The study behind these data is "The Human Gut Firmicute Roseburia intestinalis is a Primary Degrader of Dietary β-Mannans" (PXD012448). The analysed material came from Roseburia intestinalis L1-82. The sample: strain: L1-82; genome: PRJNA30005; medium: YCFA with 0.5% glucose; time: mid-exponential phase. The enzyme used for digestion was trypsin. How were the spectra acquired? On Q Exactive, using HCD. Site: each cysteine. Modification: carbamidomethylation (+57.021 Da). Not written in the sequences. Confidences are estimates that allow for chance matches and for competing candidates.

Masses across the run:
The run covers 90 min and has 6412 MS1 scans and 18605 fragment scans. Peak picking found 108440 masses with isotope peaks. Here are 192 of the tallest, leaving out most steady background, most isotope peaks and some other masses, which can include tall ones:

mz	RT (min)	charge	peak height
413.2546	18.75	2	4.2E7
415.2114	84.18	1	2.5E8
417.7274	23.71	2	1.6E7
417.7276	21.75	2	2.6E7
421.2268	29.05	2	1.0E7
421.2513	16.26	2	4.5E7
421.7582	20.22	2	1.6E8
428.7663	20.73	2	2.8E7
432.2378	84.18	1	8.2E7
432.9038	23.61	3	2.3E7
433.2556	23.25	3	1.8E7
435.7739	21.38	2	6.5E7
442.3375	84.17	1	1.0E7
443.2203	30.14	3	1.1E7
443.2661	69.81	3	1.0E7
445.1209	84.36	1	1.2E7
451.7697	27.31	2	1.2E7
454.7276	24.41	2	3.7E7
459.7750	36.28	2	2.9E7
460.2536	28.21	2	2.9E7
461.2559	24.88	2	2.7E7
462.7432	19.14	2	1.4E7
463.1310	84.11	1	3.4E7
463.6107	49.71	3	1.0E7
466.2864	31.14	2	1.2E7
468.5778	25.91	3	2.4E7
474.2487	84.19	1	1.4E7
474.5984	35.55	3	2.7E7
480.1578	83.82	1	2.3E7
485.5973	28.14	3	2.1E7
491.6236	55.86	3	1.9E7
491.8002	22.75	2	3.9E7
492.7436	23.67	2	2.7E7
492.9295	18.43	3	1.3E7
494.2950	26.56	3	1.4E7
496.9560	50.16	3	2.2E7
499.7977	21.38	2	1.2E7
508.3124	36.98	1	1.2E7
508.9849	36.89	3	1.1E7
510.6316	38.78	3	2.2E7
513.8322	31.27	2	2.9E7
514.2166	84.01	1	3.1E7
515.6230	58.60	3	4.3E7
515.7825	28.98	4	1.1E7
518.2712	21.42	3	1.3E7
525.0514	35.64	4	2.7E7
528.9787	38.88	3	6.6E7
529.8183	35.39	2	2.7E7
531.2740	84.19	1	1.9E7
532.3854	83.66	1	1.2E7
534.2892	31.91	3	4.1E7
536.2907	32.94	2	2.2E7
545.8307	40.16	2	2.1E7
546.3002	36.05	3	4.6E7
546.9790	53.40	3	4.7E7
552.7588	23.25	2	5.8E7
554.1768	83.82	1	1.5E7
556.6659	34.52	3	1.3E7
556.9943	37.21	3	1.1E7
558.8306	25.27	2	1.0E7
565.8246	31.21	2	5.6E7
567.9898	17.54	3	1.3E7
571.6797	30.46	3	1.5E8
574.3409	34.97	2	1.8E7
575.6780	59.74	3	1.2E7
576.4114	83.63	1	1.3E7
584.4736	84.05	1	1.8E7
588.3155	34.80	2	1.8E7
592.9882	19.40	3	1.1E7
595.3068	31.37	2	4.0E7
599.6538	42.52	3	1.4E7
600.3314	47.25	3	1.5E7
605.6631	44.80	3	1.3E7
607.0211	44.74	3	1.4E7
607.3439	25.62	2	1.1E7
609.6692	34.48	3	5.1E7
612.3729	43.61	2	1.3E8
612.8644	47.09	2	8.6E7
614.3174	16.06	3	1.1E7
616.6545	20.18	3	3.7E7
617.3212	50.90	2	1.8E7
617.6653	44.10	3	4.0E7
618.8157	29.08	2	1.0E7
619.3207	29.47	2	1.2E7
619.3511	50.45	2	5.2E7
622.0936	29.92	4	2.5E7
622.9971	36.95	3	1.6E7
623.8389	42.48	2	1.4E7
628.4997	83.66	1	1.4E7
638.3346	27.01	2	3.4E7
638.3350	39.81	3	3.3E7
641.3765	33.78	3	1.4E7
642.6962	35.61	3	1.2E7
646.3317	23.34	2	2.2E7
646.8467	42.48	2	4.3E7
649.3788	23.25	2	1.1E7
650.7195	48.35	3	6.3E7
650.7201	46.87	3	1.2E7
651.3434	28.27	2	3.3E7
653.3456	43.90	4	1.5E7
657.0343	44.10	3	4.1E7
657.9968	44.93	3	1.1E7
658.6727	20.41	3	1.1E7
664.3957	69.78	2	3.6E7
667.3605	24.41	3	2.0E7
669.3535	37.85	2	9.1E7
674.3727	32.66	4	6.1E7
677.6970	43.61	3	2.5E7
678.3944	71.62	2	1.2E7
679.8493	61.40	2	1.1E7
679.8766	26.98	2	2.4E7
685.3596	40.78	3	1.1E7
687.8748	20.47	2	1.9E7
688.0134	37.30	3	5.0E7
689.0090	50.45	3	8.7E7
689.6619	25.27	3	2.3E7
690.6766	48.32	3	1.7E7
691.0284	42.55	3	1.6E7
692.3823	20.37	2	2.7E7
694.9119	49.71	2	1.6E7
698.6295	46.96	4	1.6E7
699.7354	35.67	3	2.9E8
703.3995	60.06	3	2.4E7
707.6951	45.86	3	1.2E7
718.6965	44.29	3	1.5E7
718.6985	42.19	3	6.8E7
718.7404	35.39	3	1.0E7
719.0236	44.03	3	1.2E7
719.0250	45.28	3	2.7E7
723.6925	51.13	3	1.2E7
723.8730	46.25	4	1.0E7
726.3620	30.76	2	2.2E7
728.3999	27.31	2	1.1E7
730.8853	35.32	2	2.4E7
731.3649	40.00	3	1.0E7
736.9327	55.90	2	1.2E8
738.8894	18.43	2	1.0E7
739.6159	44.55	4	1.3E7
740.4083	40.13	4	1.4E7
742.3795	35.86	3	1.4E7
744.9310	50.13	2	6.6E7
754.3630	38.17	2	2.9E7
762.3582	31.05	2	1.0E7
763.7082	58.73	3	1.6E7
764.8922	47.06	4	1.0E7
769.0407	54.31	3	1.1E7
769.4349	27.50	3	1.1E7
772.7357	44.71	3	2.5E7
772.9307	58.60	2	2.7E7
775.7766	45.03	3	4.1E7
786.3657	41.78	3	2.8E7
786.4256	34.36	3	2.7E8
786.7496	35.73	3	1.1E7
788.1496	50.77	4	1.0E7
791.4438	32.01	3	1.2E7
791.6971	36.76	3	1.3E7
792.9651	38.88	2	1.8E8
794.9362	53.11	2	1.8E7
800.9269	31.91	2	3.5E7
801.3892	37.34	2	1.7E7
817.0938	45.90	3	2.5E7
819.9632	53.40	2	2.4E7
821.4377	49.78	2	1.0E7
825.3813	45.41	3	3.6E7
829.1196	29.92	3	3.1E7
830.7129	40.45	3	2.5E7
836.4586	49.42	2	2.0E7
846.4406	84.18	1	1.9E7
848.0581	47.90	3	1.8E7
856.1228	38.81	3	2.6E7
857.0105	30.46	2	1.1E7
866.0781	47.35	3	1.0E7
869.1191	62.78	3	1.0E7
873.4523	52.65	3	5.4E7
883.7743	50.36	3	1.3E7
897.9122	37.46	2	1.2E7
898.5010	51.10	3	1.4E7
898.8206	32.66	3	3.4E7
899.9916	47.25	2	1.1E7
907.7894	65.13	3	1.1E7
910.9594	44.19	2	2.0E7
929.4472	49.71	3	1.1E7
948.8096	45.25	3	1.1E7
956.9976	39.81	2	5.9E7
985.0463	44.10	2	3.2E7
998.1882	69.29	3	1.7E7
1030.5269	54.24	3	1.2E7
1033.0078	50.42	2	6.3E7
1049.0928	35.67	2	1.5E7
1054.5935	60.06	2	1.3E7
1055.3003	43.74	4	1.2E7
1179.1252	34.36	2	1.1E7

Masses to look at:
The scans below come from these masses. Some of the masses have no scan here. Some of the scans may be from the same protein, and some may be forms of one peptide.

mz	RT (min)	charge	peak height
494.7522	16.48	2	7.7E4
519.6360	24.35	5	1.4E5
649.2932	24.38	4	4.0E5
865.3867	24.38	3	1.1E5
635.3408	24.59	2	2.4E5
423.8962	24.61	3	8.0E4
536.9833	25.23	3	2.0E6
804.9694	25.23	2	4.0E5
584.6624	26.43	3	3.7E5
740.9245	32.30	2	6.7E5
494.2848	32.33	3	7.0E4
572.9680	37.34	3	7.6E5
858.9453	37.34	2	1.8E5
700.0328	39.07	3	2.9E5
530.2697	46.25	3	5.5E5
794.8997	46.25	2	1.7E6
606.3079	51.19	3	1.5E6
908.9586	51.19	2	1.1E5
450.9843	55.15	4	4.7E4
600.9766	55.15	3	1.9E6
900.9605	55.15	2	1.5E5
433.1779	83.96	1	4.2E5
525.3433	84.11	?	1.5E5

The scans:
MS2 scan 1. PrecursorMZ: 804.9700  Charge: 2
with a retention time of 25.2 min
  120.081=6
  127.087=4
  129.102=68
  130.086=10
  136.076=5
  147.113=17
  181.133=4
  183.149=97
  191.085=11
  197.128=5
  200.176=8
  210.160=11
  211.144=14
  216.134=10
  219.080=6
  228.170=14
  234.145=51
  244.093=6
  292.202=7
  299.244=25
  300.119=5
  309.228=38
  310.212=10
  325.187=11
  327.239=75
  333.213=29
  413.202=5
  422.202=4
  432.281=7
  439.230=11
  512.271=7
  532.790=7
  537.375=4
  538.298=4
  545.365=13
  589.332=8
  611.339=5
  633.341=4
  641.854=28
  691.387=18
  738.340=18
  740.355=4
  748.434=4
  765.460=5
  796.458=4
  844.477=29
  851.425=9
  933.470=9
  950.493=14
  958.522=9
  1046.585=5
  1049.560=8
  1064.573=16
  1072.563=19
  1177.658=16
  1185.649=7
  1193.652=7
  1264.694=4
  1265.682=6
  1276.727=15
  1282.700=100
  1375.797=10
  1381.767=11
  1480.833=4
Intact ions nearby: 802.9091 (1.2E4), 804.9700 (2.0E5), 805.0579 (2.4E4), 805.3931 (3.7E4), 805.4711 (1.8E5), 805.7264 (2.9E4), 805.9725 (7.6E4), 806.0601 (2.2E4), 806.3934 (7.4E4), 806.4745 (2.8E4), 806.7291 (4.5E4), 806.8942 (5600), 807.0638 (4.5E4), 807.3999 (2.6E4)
Suggested sequence: KVVPINNPSDLVVSK
Est. probability: 0.99
From: 6-phosphogluconolactonase (pgl_2, C7GD36)
Peak identities:
| m/z | ion |
|---|---|
| 129.102 | y1-H2O |
| 130.086 | y1-NH3 |
| 147.113 | y1 |
| 197.128 | int VP |
| 200.176 | a2 |
| 210.160 | b2-H2O |
| 211.144 | b2-NH3 |
| 216.134 | y2-H2O |
| 228.170 | b2 |
| 234.145 | y2 |
| 299.244 | a3 |
| 300.119 | int PSD |
| 309.228 | b3-H2O |
| 310.212 | b3-NH3 |
| 325.187 | int PIN |
| 327.239 | b3 |
| 333.213 | y3 |
| 413.202 | int PSDL |
| 432.281 | y4 |
| 439.230 | int PINN |
| 512.271 | int PSDLV |
| 532.790 | b10^2+ |
| 537.375 | b5 |
| 545.365 | y5 |
| 589.332 | b11^2+ |
| 611.339 | int PSDLVV |
| 633.341 | y12-NH3^2+ |
| 641.854 | y12^2+ |
| 691.387 | y13^2+ |
| 748.434 | b7-NH3 |
| 765.460 | b7 |
| 796.458 | parent-NH3^2+ |
| 844.477 | y8 |
| 958.522 | y9 |
| 1064.573 | b10 |
| 1072.563 | y10 |
| 1177.658 | b11 |
| 1185.649 | y11 |
| 1264.694 | y12-H2O |
| 1265.682 | y12-NH3 |
| 1276.727 | b12 |
| 1282.700 | y12 |
| 1375.797 | b13 |
| 1381.767 | y13 |
| 1480.833 | y14 |

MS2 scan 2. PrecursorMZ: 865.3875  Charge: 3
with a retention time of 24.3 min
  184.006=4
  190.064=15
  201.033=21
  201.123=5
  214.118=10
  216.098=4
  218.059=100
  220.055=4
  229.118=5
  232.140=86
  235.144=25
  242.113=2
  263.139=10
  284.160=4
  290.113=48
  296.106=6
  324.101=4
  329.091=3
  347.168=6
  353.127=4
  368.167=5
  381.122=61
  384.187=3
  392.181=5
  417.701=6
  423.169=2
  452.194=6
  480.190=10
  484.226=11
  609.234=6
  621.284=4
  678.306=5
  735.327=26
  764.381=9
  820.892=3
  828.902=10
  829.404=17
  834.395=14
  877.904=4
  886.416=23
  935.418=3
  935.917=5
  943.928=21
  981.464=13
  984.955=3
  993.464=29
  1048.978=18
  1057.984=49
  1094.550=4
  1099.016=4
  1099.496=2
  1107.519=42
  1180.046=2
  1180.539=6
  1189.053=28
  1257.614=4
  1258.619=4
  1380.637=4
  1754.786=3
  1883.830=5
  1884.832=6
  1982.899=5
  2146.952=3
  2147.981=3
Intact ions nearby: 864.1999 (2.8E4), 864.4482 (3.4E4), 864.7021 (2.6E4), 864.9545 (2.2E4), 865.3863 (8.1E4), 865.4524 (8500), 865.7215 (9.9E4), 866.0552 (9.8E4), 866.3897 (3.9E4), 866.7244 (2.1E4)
Suggested sequence: GCYVEVDDENRYLFVGGHHDGR
Est. probability: 0.99
From: 6-phosphogluconolactonase (pgl_2, C7GD36)
Peak identities:
| m/z | ion |
|---|---|
| 190.064 | a2 |
| 201.123 | int VE-CO |
| 214.118 | int VGG |
| 218.059 | b2 |
| 229.118 | int VE |
| 232.140 | y2 |
| 235.144 | int YV-CO |
| 263.139 | int YV |
| 296.106 | int CY-CO |
| 324.101 | int CY |
| 347.168 | y3 |
| 353.127 | a3 |
| 368.167 | y7^2+ |
| 381.122 | b3 |
| 392.181 | int YVE |
| 417.701 | y8^2+ |
| 423.169 | int CYV |
| 452.194 | a4 |
| 480.190 | b4 |
| 484.226 | y4 |
| 609.234 | b5 |
| 621.284 | y5 |
| 678.306 | y6 |
| 735.327 | y7 |
| 764.381 | y13^2+ |
| 828.902 | y14^2+ |
| 829.404 | y14^2+ 13C |
| 834.395 | y8 |
| 877.904 | y15-NH3^2+ |
| 886.416 | y15^2+ |
| 935.418 | y16-NH3^2+ |
| 935.917 | y16-NH3^2+ 13C |
| 943.928 | y16^2+ |
| 981.464 | y9 |
| 984.955 | y17-NH3^2+ |
| 993.464 | y17^2+ |
| 1048.978 | y18-H2O^2+ |
| 1057.984 | y18^2+ |
| 1094.550 | y10 |
| 1107.519 | y19^2+ |
| 1180.046 | y20-H2O^2+ |
| 1180.539 | y20-NH3^2+ |
| 1189.053 | y20^2+ |
| 1257.614 | y11 |
| 1258.619 | y11 13C |
| 1754.786 | y15-NH3 |

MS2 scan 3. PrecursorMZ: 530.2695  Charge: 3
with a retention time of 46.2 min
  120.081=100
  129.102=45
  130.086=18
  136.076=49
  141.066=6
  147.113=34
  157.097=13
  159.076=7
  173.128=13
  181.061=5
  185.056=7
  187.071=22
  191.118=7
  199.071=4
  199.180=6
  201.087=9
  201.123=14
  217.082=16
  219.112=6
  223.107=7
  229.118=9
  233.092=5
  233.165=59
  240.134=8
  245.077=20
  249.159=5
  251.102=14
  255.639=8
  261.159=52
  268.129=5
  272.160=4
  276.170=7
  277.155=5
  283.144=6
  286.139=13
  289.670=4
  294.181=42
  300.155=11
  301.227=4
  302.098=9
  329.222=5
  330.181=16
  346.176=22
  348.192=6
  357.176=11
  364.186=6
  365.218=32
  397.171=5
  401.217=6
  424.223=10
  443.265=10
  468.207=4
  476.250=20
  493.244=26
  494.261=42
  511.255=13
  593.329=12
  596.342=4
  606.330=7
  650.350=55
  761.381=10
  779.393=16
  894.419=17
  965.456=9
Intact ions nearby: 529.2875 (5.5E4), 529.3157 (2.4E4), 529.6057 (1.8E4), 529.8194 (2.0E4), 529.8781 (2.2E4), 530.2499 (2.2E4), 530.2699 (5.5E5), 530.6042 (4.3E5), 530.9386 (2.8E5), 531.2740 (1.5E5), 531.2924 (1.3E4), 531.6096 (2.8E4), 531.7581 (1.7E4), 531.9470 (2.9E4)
Suggested sequence: FLYSIADEGVEAFK
Est. probability: 0.99
From: 6-phosphogluconolactonase (pgl_2, C7GD36)
Peak identities:
| m/z | ion |
|---|---|
| 120.081 | immonium F |
| 129.102 | y1-H2O |
| 130.086 | y1-NH3 |
| 136.076 | immonium Y |
| 147.113 | y1 |
| 157.097 | int GV |
| 159.076 | int AD-CO |
| 173.128 | int SI-CO |
| 187.071 | int AD |
| 191.118 | int AF-CO |
| 201.087 | int EA |
| 201.123 | int SI |
| 217.082 | int DE-CO |
| 219.112 | int AF |
| 223.107 | int YS-CO |
| 229.118 | int VE |
| 233.092 | int YS-H2O |
| 233.165 | a2 |
| 245.077 | int DE |
| 251.102 | int YS |
| 261.159 | b2 |
| 268.129 | int EGV-H2O |
| 272.160 | int SIA |
| 276.170 | y2-H2O |
| 277.155 | y2-NH3 |
| 286.139 | int EGV |
| 294.181 | y2 |
| 300.155 | int IAD |
| 302.098 | int DEG |
| 346.176 | int LYS-H2O |
| 348.192 | y3-NH3 |
| 357.176 | int GVEA |
| 364.186 | int LYS |
| 365.218 | y3 |
| 424.223 | b3 |
| 476.250 | y4-H2O |
| 493.244 | b4-H2O |
| 494.261 | y4 |
| 511.255 | b4 |
| 593.329 | y5 |
| 606.330 | b5-H2O |
| 650.350 | y6 |
| 761.381 | y7-H2O |
| 779.393 | y7 |
| 894.419 | y8 |
| 965.456 | y9 |

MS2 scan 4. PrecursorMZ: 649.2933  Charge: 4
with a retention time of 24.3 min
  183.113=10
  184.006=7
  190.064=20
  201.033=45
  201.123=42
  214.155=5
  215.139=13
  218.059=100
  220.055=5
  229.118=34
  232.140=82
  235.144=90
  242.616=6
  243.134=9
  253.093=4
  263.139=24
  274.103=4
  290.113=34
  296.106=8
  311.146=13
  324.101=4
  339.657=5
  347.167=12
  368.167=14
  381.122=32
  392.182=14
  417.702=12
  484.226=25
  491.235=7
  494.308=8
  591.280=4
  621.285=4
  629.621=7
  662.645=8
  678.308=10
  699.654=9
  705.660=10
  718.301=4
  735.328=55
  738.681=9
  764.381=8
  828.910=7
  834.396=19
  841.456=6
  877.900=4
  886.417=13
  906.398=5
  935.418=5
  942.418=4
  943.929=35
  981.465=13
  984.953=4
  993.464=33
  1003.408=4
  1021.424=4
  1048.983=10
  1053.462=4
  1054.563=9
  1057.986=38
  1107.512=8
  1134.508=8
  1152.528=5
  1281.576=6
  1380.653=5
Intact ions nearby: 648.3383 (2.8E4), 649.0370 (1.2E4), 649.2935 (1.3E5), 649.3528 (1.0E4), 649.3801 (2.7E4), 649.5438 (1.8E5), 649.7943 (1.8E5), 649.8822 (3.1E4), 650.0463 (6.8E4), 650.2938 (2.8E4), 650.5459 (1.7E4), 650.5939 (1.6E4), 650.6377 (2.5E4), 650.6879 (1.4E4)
Same neutral mass as scan 2, at another charge and at about the same time. Recurring here: scan 2's y9, y13^2+, y14^2+, y15^2+, y16^2+, y17^2+, y18^2+ and y19^2+.
Suggested sequence: GCYVEVDDENRYLFVGGHHDGR
Est. probability: 0.99
From: 6-phosphogluconolactonase (pgl_2, C7GD36)
Peak identities:
| m/z | ion |
|---|---|
| 190.064 | a2 |
| 201.123 | int VE-CO |
| 218.059 | b2 |
| 229.118 | int VE |
| 232.140 | y2 |
| 235.144 | int YV-CO |
| 242.616 | y4^2+ |
| 253.093 | int HD |
| 263.139 | int YV |
| 296.106 | int CY-CO |
| 311.146 | y5^2+ |
| 324.101 | int CY |
| 339.657 | y6^2+ |
| 347.167 | y3 |
| 368.167 | y7^2+ |
| 381.122 | b3 |
| 392.182 | int YVE |
| 417.702 | y8^2+ |
| 484.226 | y4 |
| 491.235 | y9^2+ |
| 591.280 | y15^3+ |
| 621.285 | y5 |
| 629.621 | y16^3+ |
| 662.645 | y17^3+ |
| 678.308 | y6 |
| 705.660 | y18^3+ |
| 718.301 | y7-NH3 |
| 735.328 | y7 |
| 738.681 | y19^3+ |
| 764.381 | y13^2+ |
| 828.910 | y14^2+ |
| 834.396 | y8 |
| 877.900 | y15-NH3^2+ |
| 886.417 | y15^2+ |
| 935.418 | y16-NH3^2+ |
| 943.929 | y16^2+ |
| 981.465 | y9 |
| 984.953 | y17-NH3^2+ |
| 993.464 | y17^2+ |
| 1048.983 | y18-H2O^2+ |
| 1057.986 | y18^2+ |
| 1107.512 | y19^2+ |

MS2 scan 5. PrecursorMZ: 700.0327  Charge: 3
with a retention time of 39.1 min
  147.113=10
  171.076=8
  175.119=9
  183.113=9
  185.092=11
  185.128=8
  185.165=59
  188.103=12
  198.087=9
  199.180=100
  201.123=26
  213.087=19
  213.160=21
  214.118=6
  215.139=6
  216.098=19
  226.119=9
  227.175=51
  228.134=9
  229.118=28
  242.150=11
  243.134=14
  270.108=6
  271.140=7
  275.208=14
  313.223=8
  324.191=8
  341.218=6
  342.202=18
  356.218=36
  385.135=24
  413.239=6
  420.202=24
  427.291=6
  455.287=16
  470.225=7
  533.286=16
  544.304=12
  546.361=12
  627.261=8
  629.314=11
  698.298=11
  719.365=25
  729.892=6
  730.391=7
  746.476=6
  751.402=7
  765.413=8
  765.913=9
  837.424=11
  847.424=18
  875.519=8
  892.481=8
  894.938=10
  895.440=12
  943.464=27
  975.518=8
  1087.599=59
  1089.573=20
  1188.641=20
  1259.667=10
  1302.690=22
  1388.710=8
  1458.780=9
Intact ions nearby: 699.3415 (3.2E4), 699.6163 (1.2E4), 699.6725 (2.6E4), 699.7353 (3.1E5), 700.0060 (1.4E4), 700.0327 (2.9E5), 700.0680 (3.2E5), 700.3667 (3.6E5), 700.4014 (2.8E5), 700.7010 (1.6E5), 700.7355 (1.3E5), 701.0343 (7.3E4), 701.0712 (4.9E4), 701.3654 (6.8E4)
Suggested sequence: VLPDGDLEAVNKQWIGGMR
Est. probability: 0.99
From: 6-phosphogluconolactonase (pgl_2, C7GD36)
Peak identities:
| m/z | ion |
|---|---|
| 175.119 | y1 |
| 185.165 | a2 |
| 213.160 | b2 |
| 228.134 | int IGG |
| 270.108 | int PDG |
| 385.135 | int PDGD |
| 413.239 | int LEAV |
| 420.202 | y4 |
| 533.286 | y5 |
| 627.261 | int PDGDLE |
| 629.314 | y17^3+ |
| 719.365 | y6 |
| 751.402 | y13^2+ |
| 837.424 | y15^2+ |
| 847.424 | y7 |
| 894.938 | y16^2+ |
| 895.440 | y16^2+ 13C |
| 943.464 | y17^2+ |
| 975.518 | y8 |
| 1259.667 | y11 |
| 1388.710 | y12 |
Probable co-eluting peptide: LIEVIAGVNTPDETVSAIKK [z=3] - y1 147.113, b2 227.175, y2 275.208, b3 356.218, b4 455.287, y5 546.361, y7 746.476, y8 875.519, y10 1087.599, y11 1188.641, y12 1302.690, y14 1458.780

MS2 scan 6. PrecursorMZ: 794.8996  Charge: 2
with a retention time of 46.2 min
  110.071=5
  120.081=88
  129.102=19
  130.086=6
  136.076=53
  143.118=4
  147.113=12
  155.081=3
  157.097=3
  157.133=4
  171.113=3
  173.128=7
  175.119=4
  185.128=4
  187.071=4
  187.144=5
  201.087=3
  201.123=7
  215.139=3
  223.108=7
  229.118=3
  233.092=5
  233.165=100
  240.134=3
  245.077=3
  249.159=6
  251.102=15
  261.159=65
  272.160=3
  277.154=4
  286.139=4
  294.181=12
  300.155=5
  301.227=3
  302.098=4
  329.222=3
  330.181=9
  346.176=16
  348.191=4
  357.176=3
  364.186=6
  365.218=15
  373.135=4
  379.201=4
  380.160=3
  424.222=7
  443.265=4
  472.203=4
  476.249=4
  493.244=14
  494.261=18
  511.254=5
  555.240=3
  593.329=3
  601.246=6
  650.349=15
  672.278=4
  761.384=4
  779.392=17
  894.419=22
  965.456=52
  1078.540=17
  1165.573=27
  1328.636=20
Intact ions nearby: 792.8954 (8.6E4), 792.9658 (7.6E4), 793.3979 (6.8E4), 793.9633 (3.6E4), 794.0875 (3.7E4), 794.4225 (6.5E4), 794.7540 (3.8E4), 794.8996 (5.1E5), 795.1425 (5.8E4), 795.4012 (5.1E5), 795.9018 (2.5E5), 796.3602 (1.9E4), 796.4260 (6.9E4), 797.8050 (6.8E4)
Same neutral mass as scan 3, at another charge and at about the same time. Recurring here: that scan's y2, y3, y4, y5, y6, y7, y8 and y9.
Suggested sequence: FLYSIADEGVEAFK
Est. probability: 0.99
From: 6-phosphogluconolactonase (pgl_2, C7GD36)
Peak identities:
| m/z | ion |
|---|---|
| 120.081 | immonium F |
| 129.102 | y1-H2O |
| 130.086 | y1-NH3 |
| 136.076 | immonium Y |
| 147.113 | y1 |
| 157.097 | int GV |
| 157.133 | int IA-CO |
| 173.128 | int SI-CO |
| 185.128 | int IA |
| 187.071 | int AD |
| 201.087 | int EA |
| 201.123 | int SI |
| 223.108 | int YS-CO |
| 229.118 | int VE |
| 233.092 | int YS-H2O |
| 233.165 | a2 |
| 245.077 | int DE |
| 251.102 | int YS |
| 261.159 | b2 |
| 272.160 | int SIA |
| 277.154 | y2-NH3 |
| 286.139 | int EGV |
| 294.181 | y2 |
| 300.155 | int IAD |
| 302.098 | int DEG |
| 346.176 | int LYS-H2O |
| 348.191 | y3-NH3 |
| 357.176 | int GVEA |
| 364.186 | int LYS |
| 365.218 | y3 |
| 373.135 | int ADEG |
| 424.222 | b3 |
| 476.249 | y4-H2O |
| 493.244 | b4-H2O |
| 494.261 | y4 |
| 511.254 | b4 |
| 593.329 | y5 |
| 650.349 | y6 |
| 761.384 | y7-H2O |
| 779.392 | y7 |
| 894.419 | y8 |
| 965.456 | y9 |
| 1078.540 | y10 |
| 1165.573 | y11 |
| 1328.636 | y12 |

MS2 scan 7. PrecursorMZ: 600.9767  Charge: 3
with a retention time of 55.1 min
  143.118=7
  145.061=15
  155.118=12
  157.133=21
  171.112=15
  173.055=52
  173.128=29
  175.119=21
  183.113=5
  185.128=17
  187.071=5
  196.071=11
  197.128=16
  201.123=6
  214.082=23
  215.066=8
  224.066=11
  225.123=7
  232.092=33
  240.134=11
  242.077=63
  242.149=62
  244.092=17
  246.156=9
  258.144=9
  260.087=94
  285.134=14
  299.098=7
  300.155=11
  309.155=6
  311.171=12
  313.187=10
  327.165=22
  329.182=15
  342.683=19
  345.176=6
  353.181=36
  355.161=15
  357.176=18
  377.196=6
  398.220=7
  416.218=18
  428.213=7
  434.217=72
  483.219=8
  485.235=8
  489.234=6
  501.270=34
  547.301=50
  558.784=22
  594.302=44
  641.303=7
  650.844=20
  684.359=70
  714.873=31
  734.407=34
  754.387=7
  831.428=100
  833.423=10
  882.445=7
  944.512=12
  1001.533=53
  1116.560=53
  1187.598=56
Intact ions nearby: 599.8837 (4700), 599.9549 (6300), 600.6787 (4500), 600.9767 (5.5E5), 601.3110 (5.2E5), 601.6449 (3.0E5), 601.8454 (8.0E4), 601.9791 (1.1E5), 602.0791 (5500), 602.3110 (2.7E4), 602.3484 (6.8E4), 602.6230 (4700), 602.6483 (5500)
Suggested sequence: DGSIGAIADGIFHIGMAR
Est. probability: 0.99
From: 6-phosphogluconolactonase (pgl_2, C7GD36)
Peak identities:
| m/z | ion |
|---|---|
| 143.118 | int IG-CO |
| 145.061 | a2 |
| 157.133 | int AI-CO |
| 171.112 | int IG |
| 173.055 | b2 |
| 173.128 | int SI-CO |
| 175.119 | y1 |
| 183.113 | int SI-H2O |
| 185.128 | int AI |
| 187.071 | int AD |
| 201.123 | int SI |
| 232.092 | a3 |
| 240.134 | int GSI-H2O |
| 242.077 | b3-H2O |
| 242.149 | int IGA |
| 244.092 | int ADG |
| 246.156 | y2 |
| 258.144 | int GSI |
| 260.087 | b3 |
| 285.134 | int FH |
| 300.155 | int IAD |
| 313.187 | int GAIA |
| 329.182 | int SIGA |
| 342.683 | y6^2+ |
| 355.161 | b4-H2O |
| 357.176 | int IADG |
| 377.196 | y3 |
| 398.220 | int IFH |
| 416.218 | y7^2+ |
| 434.217 | y4 |
| 483.219 | b6-H2O |
| 501.270 | y9^2+ |
| 547.301 | y5 |
| 558.784 | y10^2+ |
| 594.302 | y11^2+ |
| 650.844 | y12^2+ |
| 684.359 | y6 |
| 714.873 | y14^2+ |
| 831.428 | y7 |
| 944.512 | y8 |
| 1001.533 | y9 |
| 1116.560 | y10 |
| 1187.598 | y11 |

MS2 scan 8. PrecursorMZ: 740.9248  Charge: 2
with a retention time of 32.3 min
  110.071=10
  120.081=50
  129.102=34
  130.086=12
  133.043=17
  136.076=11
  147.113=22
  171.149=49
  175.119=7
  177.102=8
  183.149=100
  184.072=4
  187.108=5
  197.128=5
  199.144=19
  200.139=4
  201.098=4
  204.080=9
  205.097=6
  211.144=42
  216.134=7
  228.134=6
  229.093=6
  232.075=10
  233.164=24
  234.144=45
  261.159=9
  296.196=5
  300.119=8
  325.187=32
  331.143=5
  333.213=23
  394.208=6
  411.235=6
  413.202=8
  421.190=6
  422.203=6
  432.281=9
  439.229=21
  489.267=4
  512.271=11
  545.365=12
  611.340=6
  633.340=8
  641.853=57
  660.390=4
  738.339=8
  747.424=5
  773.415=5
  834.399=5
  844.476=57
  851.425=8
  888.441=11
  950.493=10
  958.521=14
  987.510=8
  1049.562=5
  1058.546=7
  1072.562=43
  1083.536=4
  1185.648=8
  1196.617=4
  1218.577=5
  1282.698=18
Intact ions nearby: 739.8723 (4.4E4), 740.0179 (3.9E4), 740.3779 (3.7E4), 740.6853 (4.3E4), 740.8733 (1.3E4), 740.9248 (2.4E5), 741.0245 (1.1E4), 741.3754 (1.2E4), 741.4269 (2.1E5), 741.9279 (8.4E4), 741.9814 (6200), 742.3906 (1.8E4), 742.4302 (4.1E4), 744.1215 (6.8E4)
Relative to scan 1, the neutral mass is about 128.09 Da lighter. Recurring here: that scan's y4, y5, y8, y9, y10, y11, y12 and y12^2+. Moved by the same mass: scan 1's b3 to 199.144 (b2 here), b11 to 1049.562 (b10 here).
Suggested sequence: VVPINNPSDLVVSK
Est. probability: 0.99
From: 6-phosphogluconolactonase (pgl_2, C7GD36)
Peak identities:
| m/z | ion |
|---|---|
| 129.102 | y1-H2O |
| 130.086 | y1-NH3 |
| 147.113 | y1 |
| 171.149 | a2 |
| 183.149 | int PI-CO |
| 187.108 | int VS |
| 197.128 | int VP |
| 199.144 | b2 |
| 200.139 | int IN-CO |
| 201.098 | int NN-CO |
| 211.144 | int PI |
| 216.134 | y2-H2O |
| 228.134 | int IN |
| 229.093 | int NN |
| 234.144 | y2 |
| 296.196 | b3 |
| 300.119 | int PSD |
| 325.187 | int PIN |
| 333.213 | y3 |
| 413.202 | int PSDL |
| 432.281 | y4 |
| 439.229 | int PINN |
| 512.271 | int PSDLV |
| 545.365 | y5 |
| 611.340 | int PSDLVV |
| 633.340 | y12-NH3^2+ |
| 641.853 | y12^2+ |
| 660.390 | y6 |
| 747.424 | y7 |
| 844.476 | y8 |
| 958.521 | y9 |
| 1049.562 | b10 |
| 1072.562 | y10 |
| 1185.648 | y11 |
| 1282.698 | y12 |

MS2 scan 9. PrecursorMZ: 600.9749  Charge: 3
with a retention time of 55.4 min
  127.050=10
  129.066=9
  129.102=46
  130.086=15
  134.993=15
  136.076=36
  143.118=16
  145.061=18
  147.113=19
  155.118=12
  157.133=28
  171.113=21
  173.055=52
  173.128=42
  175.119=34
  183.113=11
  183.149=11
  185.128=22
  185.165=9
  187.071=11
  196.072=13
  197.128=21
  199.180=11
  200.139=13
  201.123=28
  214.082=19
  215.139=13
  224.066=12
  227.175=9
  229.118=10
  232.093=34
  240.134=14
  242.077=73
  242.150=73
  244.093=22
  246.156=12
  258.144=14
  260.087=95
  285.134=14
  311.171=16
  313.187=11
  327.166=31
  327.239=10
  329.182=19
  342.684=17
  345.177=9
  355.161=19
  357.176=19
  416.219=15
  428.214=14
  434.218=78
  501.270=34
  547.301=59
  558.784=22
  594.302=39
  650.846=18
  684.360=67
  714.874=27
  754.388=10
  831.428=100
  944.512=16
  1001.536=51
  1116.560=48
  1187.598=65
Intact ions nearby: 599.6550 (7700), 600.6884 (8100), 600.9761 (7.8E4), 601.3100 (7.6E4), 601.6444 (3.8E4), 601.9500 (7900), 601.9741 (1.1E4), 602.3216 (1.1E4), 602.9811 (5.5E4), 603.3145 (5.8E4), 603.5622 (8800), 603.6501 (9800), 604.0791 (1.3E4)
The same precursor as scan 7 and at about the same time. Recurring here: scan 7's y9, y9^2+, y10, y10^2+, y11, y11^2+, y12^2+ and y14^2+.
Suggested sequence: DGSIGAIADGIFHIGMAR
Est. probability: 0.99
From: 6-phosphogluconolactonase (pgl_2, C7GD36)
Peak identities:
| m/z | ion |
|---|---|
| 129.066 | int GA |
| 143.118 | int IG-CO |
| 145.061 | a2 |
| 157.133 | int AI-CO |
| 171.113 | int IG |
| 173.055 | b2 |
| 173.128 | int SI-CO |
| 175.119 | y1 |
| 183.113 | int SI-H2O |
| 185.128 | int AI |
| 187.071 | int AD |
| 201.123 | int SI |
| 232.093 | a3 |
| 240.134 | int GSI-H2O |
| 242.077 | b3-H2O |
| 242.150 | int IGA |
| 244.093 | int ADG |
| 246.156 | y2 |
| 258.144 | int GSI |
| 260.087 | b3 |
| 285.134 | int FH |
| 313.187 | int GAIA |
| 329.182 | int SIGA |
| 342.684 | y6^2+ |
| 355.161 | b4-H2O |
| 357.176 | int IADG |
| 416.219 | y7^2+ |
| 434.218 | y4 |
| 501.270 | y9^2+ |
| 547.301 | y5 |
| 558.784 | y10^2+ |
| 594.302 | y11^2+ |
| 650.846 | y12^2+ |
| 684.360 | y6 |
| 714.874 | y14^2+ |
| 831.428 | y7 |
| 944.512 | y8 |
| 1001.536 | y9 |
| 1116.560 | y10 |
| 1187.598 | y11 |

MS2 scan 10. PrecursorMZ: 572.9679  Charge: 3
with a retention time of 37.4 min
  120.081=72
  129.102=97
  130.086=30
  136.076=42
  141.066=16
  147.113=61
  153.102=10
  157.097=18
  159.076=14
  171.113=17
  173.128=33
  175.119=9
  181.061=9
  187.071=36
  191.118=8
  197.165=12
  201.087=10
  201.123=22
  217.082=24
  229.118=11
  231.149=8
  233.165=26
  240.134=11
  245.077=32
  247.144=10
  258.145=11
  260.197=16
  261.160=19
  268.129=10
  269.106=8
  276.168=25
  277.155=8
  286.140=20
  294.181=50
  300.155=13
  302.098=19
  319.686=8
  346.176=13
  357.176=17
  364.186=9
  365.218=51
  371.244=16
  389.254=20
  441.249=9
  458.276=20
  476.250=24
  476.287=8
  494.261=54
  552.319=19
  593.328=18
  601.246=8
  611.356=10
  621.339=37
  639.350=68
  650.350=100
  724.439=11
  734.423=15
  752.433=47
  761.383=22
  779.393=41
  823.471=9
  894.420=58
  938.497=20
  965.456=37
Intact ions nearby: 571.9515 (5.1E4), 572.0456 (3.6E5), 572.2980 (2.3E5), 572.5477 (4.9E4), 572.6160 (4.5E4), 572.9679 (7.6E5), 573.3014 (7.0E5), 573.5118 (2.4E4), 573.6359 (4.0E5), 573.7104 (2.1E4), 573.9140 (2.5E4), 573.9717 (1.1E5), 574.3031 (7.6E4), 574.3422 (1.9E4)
Relative to scan 3, the neutral mass is about 128.10 Da heavier. Recurring here: that scan's y2, y3, y4, y5, y6, y7, y8 and y9. Moved by the same mass: that scan's b2 to 389.254 (b3 here), b3 to 552.319 (b4 here), b4 to 639.350 (b5 here).
Suggested sequence: KFLYSIADEGVEAFK
Est. probability: 0.99
From: 6-phosphogluconolactonase (pgl_2, C7GD36)
Peak identities:
| m/z | ion |
|---|---|
| 120.081 | immonium F |
| 129.102 | y1-H2O |
| 130.086 | y1-NH3 |
| 136.076 | immonium Y |
| 147.113 | y1 |
| 157.097 | int GV |
| 159.076 | int AD-CO |
| 173.128 | int SI-CO |
| 187.071 | int AD |
| 201.087 | int EA |
| 201.123 | int SI |
| 217.082 | int DE-CO |
| 229.118 | int VE |
| 233.165 | int FL-CO |
| 245.077 | int DE |
| 261.160 | int FL |
| 268.129 | int EGV-H2O |
| 276.168 | b2 |
| 277.155 | y2-NH3 |
| 286.140 | int EGV |
| 294.181 | y2 |
| 300.155 | int IAD |
| 302.098 | int DEG |
| 346.176 | int LYS-H2O |
| 357.176 | int GVEA |
| 364.186 | int LYS |
| 365.218 | y3 |
| 371.244 | b3-H2O |
| 389.254 | b3 |
| 476.250 | y4-H2O |
| 494.261 | y4 |
| 552.319 | b4 |
| 593.328 | y5 |
| 611.356 | a5 |
| 621.339 | b5-H2O |
| 639.350 | b5 |
| 650.350 | y6 |
| 724.439 | a6 |
| 734.423 | b6-H2O |
| 752.433 | b6 |
| 761.383 | y7-H2O |
| 779.393 | y7 |
| 823.471 | b7 |
| 894.420 | y8 |
| 938.497 | b8 |
| 965.456 | y9 |

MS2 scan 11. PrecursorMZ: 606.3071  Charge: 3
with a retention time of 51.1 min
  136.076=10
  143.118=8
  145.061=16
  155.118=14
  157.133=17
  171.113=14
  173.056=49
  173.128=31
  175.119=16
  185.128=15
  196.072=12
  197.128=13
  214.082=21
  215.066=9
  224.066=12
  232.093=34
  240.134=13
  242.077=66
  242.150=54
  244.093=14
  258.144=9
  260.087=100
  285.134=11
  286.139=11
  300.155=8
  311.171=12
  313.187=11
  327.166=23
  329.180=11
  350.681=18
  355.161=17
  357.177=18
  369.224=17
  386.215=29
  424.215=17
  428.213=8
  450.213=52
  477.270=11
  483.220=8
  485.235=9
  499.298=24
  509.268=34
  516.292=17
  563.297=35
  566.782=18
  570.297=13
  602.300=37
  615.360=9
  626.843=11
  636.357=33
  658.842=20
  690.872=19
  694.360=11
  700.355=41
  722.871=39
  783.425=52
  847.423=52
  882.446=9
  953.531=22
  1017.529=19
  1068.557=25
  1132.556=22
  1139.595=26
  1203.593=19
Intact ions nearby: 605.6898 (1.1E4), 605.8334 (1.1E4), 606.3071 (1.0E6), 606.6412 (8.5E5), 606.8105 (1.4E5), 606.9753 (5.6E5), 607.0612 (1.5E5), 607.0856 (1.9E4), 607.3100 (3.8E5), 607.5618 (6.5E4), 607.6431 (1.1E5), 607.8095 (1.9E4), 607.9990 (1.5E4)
Compared with scan 7, this peptide measures about 15.99 Da heavier. Recurring here: that scan's b2, b3 and y1. Moved by the same mass, divided by the ion's charge: scan 7's y4 to 450.213, y5 to 563.297, y6 to 700.355, y6^2+ to 350.681, y7 to 847.423.
Suggested sequence: DGSIGAIADGIFHIGM[Oxidation]AR
Est. probability: 0.99
From: 6-phosphogluconolactonase (pgl_2, C7GD36)
Peak identities:
| m/z | ion |
|---|---|
| 143.118 | int IG-CO |
| 145.061 | a2 |
| 157.133 | int AI-CO |
| 171.113 | int IG |
| 173.056 | b2 |
| 175.119 | y1 |
| 185.128 | int AI |
| 232.093 | a3 |
| 240.134 | int GSI-H2O |
| 242.077 | b3-H2O |
| 242.150 | int IGA |
| 244.093 | int ADG |
| 258.144 | int GSI |
| 260.087 | b3 |
| 285.134 | int FH |
| 286.139 | int DGI |
| 300.155 | int IAD |
| 313.187 | int GAIA |
| 329.180 | int SIGA |
| 350.681 | y6^2+ |
| 355.161 | b4-H2O |
| 357.177 | int IADG |
| 386.215 | y4-CH4SO |
| 424.215 | y7^2+ |
| 450.213 | y4 |
| 477.270 | y9-CH4SO^2+ |
| 483.220 | b6-H2O |
| 499.298 | y5-CH4SO |
| 509.268 | y9^2+ |
| 563.297 | y5 |
| 566.782 | y10^2+ |
| 570.297 | y11-CH4SO^2+ |
| 602.300 | y11^2+ |
| 626.843 | y12-CH4SO^2+ |
| 636.357 | y6-CH4SO |
| 658.842 | y12^2+ |
| 690.872 | y14-CH4SO^2+ |
| 694.360 | y13^2+ |
| 700.355 | y6 |
| 722.871 | y14^2+ |
| 783.425 | y7-CH4SO |
| 847.423 | y7 |
| 953.531 | y9-CH4SO |
| 1017.529 | y9 |
| 1068.557 | y10-CH4SO |
| 1132.556 | y10 |
| 1139.595 | y11-CH4SO |
| 1203.593 | y11 |

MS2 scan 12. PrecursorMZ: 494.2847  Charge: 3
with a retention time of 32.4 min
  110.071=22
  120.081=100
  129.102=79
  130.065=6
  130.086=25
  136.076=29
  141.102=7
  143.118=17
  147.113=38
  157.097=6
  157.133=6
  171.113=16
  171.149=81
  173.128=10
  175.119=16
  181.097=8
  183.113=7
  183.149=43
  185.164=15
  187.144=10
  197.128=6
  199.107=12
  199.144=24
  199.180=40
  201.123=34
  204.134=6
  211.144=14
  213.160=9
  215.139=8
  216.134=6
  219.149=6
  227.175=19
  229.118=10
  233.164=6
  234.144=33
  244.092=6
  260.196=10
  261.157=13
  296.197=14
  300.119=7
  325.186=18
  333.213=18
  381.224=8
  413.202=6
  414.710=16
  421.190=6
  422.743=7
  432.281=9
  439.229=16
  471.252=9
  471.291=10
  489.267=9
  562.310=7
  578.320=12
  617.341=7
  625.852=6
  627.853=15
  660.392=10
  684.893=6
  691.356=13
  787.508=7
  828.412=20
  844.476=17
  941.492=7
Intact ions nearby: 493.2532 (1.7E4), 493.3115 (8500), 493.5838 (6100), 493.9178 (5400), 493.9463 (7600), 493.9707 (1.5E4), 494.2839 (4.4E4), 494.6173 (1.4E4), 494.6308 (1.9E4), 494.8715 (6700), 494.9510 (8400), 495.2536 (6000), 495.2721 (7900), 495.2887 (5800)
The same neutral mass as scan 8, in a different charge state and at about the same time. Recurring here: scan 8's b2, b3, y1, y2, y3, y4, y6 and y8.
Suggested sequence: VVPINNPSDLVVSK
Est. probability: 0.99
From: 6-phosphogluconolactonase (pgl_2, C7GD36)
Peak identities:
| m/z | ion |
|---|---|
| 129.102 | y1-H2O |
| 130.086 | y1-NH3 |
| 147.113 | y1 |
| 171.149 | a2 |
| 199.144 | b2 |
| 216.134 | y2-H2O |
| 234.144 | y2 |
| 296.197 | b3 |
| 300.119 | int PSD |
| 325.186 | int PIN |
| 333.213 | y3 |
| 413.202 | int PSDL |
| 422.743 | y8^2+ |
| 432.281 | y4 |
| 439.229 | int PINN |
| 471.252 | y9-NH3^2+ |
| 660.392 | y6 |
| 844.476 | y8 |
| 941.492 | y9-NH3 |

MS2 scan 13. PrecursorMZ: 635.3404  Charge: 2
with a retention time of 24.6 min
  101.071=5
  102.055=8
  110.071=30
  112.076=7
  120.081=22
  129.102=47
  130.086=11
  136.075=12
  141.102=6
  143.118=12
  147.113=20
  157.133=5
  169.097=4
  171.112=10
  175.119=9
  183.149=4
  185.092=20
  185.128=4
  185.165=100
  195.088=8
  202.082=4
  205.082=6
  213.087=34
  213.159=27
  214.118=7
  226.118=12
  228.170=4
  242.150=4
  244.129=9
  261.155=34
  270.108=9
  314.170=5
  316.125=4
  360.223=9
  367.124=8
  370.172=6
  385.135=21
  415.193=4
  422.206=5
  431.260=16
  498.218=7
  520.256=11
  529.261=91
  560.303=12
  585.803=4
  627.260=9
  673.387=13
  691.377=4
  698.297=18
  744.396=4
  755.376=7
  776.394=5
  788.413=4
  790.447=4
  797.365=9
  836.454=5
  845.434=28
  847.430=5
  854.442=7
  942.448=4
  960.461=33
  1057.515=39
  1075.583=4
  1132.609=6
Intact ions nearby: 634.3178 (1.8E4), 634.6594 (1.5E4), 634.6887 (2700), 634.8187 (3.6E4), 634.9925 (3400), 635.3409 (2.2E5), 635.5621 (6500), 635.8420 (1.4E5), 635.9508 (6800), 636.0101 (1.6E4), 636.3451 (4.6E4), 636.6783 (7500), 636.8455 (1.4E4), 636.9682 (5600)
Against scan 5, the neutral mass is about 828.41 Da lighter. The peaks in common include that scan's b2. Shifted by that mass, divided by the ion's charge: that scan's y8 to 147.113 (y1 here), y11 to 431.260 (y4 here), y12 to 560.303 (y5 here), y17^2+ to 529.261 (y10^2+ here).
Suggested sequence: VLPDGDLEAVNK
Est. probability: 0.99
From: 6-phosphogluconolactonase (pgl_2, C7GD36)
Peak identities:
| m/z | ion |
|---|---|
| 102.055 | immonium E |
| 129.102 | y1-H2O |
| 130.086 | y1-NH3 |
| 143.118 | int AV-CO |
| 147.113 | y1 |
| 171.112 | int AV |
| 185.092 | int PD-CO |
| 185.165 | a2 |
| 213.087 | int PD |
| 213.159 | b2 |
| 214.118 | int VN |
| 244.129 | y2-NH3 |
| 261.155 | y2 |
| 270.108 | int PDG |
| 314.170 | int LEA |
| 360.223 | y3 |
| 385.135 | int PDGD |
| 431.260 | y4 |
| 498.218 | int PDGDL |
| 520.256 | y10-H2O^2+ |
| 529.261 | y10^2+ |
| 560.303 | y5 |
| 585.803 | y11^2+ |
| 627.260 | int PDGDLE |
| 673.387 | y6 |
| 788.413 | y7 |
| 845.434 | y8 |
| 942.448 | y9-H2O |
| 960.461 | y9 |
| 1057.515 | y10 |

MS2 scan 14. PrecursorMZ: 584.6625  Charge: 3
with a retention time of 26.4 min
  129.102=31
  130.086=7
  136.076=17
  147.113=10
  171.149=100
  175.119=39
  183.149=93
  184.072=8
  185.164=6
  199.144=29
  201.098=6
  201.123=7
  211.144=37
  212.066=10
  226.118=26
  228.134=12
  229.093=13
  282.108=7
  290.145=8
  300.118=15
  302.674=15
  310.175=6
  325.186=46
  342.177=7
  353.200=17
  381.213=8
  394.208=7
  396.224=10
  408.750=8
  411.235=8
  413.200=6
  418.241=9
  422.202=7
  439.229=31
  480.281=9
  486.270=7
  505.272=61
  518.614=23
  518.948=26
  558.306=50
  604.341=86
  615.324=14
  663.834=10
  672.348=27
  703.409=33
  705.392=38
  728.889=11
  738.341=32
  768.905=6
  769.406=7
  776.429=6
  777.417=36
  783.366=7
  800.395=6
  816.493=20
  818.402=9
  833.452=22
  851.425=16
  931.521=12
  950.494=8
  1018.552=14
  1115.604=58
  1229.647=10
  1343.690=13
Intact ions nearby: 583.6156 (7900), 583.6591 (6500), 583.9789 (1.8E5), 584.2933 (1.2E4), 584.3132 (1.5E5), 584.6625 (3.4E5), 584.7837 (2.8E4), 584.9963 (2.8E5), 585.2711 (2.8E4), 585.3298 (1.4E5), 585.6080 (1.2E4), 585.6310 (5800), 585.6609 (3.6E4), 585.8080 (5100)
Compared with scan 8, the neutral mass is about 271.13 Da heavier. Recurring here: that scan's b2. Shifted by that mass: that scan's y1 to 418.241 (y3 here), y2 to 505.272 (y4 here), y3 to 604.341 (y5 here), y4 to 703.409 (y6 here), y5 to 816.493 (y7 here).
Suggested sequence: VVPINNPSDLVVSKDR
Est. probability: 0.99
From: 6-phosphogluconolactonase (pgl_2, C7GD36)
Peak identities:
| m/z | ion |
|---|---|
| 171.149 | a2 |
| 175.119 | y1 |
| 183.149 | int PI-CO |
| 199.144 | b2 |
| 201.098 | int NN-CO |
| 211.144 | int PI |
| 228.134 | int IN |
| 229.093 | int NN |
| 282.108 | int PSD-H2O |
| 290.145 | y2 |
| 300.118 | int PSD |
| 302.674 | y5^2+ |
| 325.186 | int PIN |
| 342.177 | int INN |
| 408.750 | y7^2+ |
| 413.200 | int PSDL |
| 418.241 | y3 |
| 439.229 | int PINN |
| 505.272 | y4 |
| 518.614 | y14^3+ |
| 518.948 | y14^3+ 13C |
| 558.306 | y10^2+ |
| 604.341 | y5 |
| 615.324 | y11^2+ |
| 663.834 | y12-NH3^2+ |
| 672.348 | y12^2+ |
| 703.409 | y6 |
| 728.889 | y13^2+ |
| 768.905 | y14-NH3^2+ |
| 769.406 | y14-NH3^2+ 13C |
| 777.417 | y14^2+ |
| 816.493 | y7 |
| 931.521 | y8 |
| 1018.552 | y9 |
| 1115.604 | y10 |
| 1229.647 | y11 |
| 1343.690 | y12 |
Probable co-eluting peptide: EFKVEANVGAPQVAYK [z=3] - y1 147.113, y2 310.175, y3 381.213, y4 480.281, y6 705.392, y7 776.429, b7 818.402, y8 833.452

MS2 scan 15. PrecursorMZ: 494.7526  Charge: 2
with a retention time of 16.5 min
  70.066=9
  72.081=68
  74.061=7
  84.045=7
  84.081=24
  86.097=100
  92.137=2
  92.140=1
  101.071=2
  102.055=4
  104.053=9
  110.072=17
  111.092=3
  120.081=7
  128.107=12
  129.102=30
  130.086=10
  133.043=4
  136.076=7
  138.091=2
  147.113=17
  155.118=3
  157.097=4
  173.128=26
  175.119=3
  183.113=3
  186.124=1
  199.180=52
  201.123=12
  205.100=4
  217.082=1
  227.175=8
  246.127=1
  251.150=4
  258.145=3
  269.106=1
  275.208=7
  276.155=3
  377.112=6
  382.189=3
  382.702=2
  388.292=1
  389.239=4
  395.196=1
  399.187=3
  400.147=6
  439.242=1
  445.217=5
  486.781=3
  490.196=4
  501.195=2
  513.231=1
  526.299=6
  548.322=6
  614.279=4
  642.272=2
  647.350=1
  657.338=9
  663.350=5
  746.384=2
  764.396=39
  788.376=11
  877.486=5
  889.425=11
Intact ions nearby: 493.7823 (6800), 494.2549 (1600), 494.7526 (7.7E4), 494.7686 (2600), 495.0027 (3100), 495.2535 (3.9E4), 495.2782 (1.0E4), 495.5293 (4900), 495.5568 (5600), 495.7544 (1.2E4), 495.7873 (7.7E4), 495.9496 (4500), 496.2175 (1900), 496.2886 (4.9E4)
Suggested sequence: VTMMHLEK
Est. probability: 0.99
From: 6-phosphogluconolactonase (pgl_2, C7GD36)
Peak identities:
| m/z | ion |
|---|---|
| 72.081 | immonium V |
| 74.061 | immonium T |
| 84.045 | immonium E-H2O |
| 84.081 | immonium K-NH3 |
| 86.097 | immonium L/I |
| 102.055 | immonium E |
| 104.053 | immonium M |
| 110.072 | immonium H |
| 129.102 | y1-H2O |
| 130.086 | y1-NH3 |
| 147.113 | y1 |
| 173.128 | a2 |
| 183.113 | b2-H2O |
| 201.123 | b2 |
| 251.150 | int HL |
| 258.145 | y2-H2O |
| 269.106 | int MH |
| 276.155 | y2 |
| 382.189 | int MHL |
| 389.239 | y3 |
| 400.147 | int MMH |
| 445.217 | y7^2+ |
| 501.195 | int TMMH |
| 513.231 | int MMHL |
| 526.299 | y4 |
| 657.338 | y5 |
| 788.376 | y6 |
| 889.425 | y7 |

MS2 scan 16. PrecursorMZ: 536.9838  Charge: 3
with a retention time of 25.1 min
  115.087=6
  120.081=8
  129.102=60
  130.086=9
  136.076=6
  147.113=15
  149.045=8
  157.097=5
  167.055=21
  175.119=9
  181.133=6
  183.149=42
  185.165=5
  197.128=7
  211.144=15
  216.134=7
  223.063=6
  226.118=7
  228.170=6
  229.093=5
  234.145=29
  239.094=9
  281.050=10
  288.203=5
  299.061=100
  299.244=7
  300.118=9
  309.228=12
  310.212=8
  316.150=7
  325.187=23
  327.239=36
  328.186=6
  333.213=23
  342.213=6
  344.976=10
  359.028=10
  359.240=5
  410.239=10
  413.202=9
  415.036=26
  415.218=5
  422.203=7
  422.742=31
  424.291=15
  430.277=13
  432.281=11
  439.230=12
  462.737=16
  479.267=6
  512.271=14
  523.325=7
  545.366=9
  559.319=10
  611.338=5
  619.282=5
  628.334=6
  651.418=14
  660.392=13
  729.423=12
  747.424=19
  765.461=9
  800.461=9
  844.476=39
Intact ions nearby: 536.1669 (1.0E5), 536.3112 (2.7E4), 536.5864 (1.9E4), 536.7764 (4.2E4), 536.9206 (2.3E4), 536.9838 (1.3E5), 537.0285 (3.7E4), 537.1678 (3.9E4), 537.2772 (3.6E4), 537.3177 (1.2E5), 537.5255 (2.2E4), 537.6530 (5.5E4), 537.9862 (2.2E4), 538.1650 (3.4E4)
The same neutral mass as scan 1, at another charge and at about the same time. Shared peaks include that scan's b3, b7, y1, y2, y3, y4, y5 and y8.
Suggested sequence: KVVPINNPSDLVVSK
Est. probability: 0.99
From: 6-phosphogluconolactonase (pgl_2, C7GD36)
Peak identities:
| m/z | ion |
|---|---|
| 129.102 | y1-H2O |
| 130.086 | y1-NH3 |
| 147.113 | y1 |
| 211.144 | b2-NH3 |
| 216.134 | y2-H2O |
| 228.170 | b2 |
| 234.145 | y2 |
| 299.244 | a3 |
| 300.118 | int PSD |
| 309.228 | b3-H2O |
| 310.212 | b3-NH3 |
| 316.150 | int SDL |
| 325.187 | int PIN |
| 327.239 | b3 |
| 328.186 | int DLV |
| 333.213 | y3 |
| 413.202 | int PSDL |
| 415.218 | int SDLV |
| 422.742 | y8^2+ |
| 424.291 | b4 |
| 432.281 | y4 |
| 439.230 | int PINN |
| 512.271 | int PSDLV |
| 545.366 | y5 |
| 611.338 | int PSDLVV |
| 651.418 | b6 |
| 660.392 | y6 |
| 747.424 | y7 |
| 765.461 | b7 |
| 844.476 | y8 |

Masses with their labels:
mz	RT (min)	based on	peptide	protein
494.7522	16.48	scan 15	VTMMHLEK	6-phosphogluconolactonase (C7GD36)
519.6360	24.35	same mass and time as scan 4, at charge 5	GCYVEVDDENRYLFVGGHHDGR	6-phosphogluconolactonase (C7GD36)
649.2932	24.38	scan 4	GCYVEVDDENRYLFVGGHHDGR	6-phosphogluconolactonase (C7GD36)
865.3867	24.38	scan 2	GCYVEVDDENRYLFVGGHHDGR	6-phosphogluconolactonase (C7GD36)
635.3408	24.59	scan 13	VLPDGDLEAVNK	6-phosphogluconolactonase (C7GD36)
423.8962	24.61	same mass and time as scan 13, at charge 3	VLPDGDLEAVNK	6-phosphogluconolactonase (C7GD36)
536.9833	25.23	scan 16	KVVPINNPSDLVVSK	6-phosphogluconolactonase (C7GD36)
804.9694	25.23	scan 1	KVVPINNPSDLVVSK	6-phosphogluconolactonase (C7GD36)
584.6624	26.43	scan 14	VVPINNPSDLVVSKDR	6-phosphogluconolactonase (C7GD36)
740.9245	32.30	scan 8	VVPINNPSDLVVSK	6-phosphogluconolactonase (C7GD36)
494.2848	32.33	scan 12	VVPINNPSDLVVSK	6-phosphogluconolactonase (C7GD36)
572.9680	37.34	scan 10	KFLYSIADEGVEAFK	6-phosphogluconolactonase (C7GD36)
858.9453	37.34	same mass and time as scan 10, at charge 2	KFLYSIADEGVEAFK	6-phosphogluconolactonase (C7GD36)
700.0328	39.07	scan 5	VLPDGDLEAVNKQWIGGMR	6-phosphogluconolactonase (C7GD36)
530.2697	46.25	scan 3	FLYSIADEGVEAFK	6-phosphogluconolactonase (C7GD36)
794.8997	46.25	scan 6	FLYSIADEGVEAFK	6-phosphogluconolactonase (C7GD36)
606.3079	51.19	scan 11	DGSIGAIADGIFHIGM[Oxidation]AR	6-phosphogluconolactonase (C7GD36)
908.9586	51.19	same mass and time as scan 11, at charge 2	DGSIGAIADGIFHIGM[Oxidation]AR	6-phosphogluconolactonase (C7GD36)
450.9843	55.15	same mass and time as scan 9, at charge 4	DGSIGAIADGIFHIGMAR	6-phosphogluconolactonase (C7GD36)
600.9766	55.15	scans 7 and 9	DGSIGAIADGIFHIGMAR	6-phosphogluconolactonase (C7GD36)
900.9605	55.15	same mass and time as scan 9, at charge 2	DGSIGAIADGIFHIGMAR	6-phosphogluconolactonase (C7GD36)
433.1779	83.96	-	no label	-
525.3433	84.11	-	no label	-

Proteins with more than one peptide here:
- Scans 1, 2, 3, 4, 5, 6, 7, 8, 9, 10, 11, 12, 13, 14, 15 and 16: 10 peptides of 6-phosphogluconolactonase (pgl_2, C7GD36). These scans cover residues 37-135 of its 352 residues.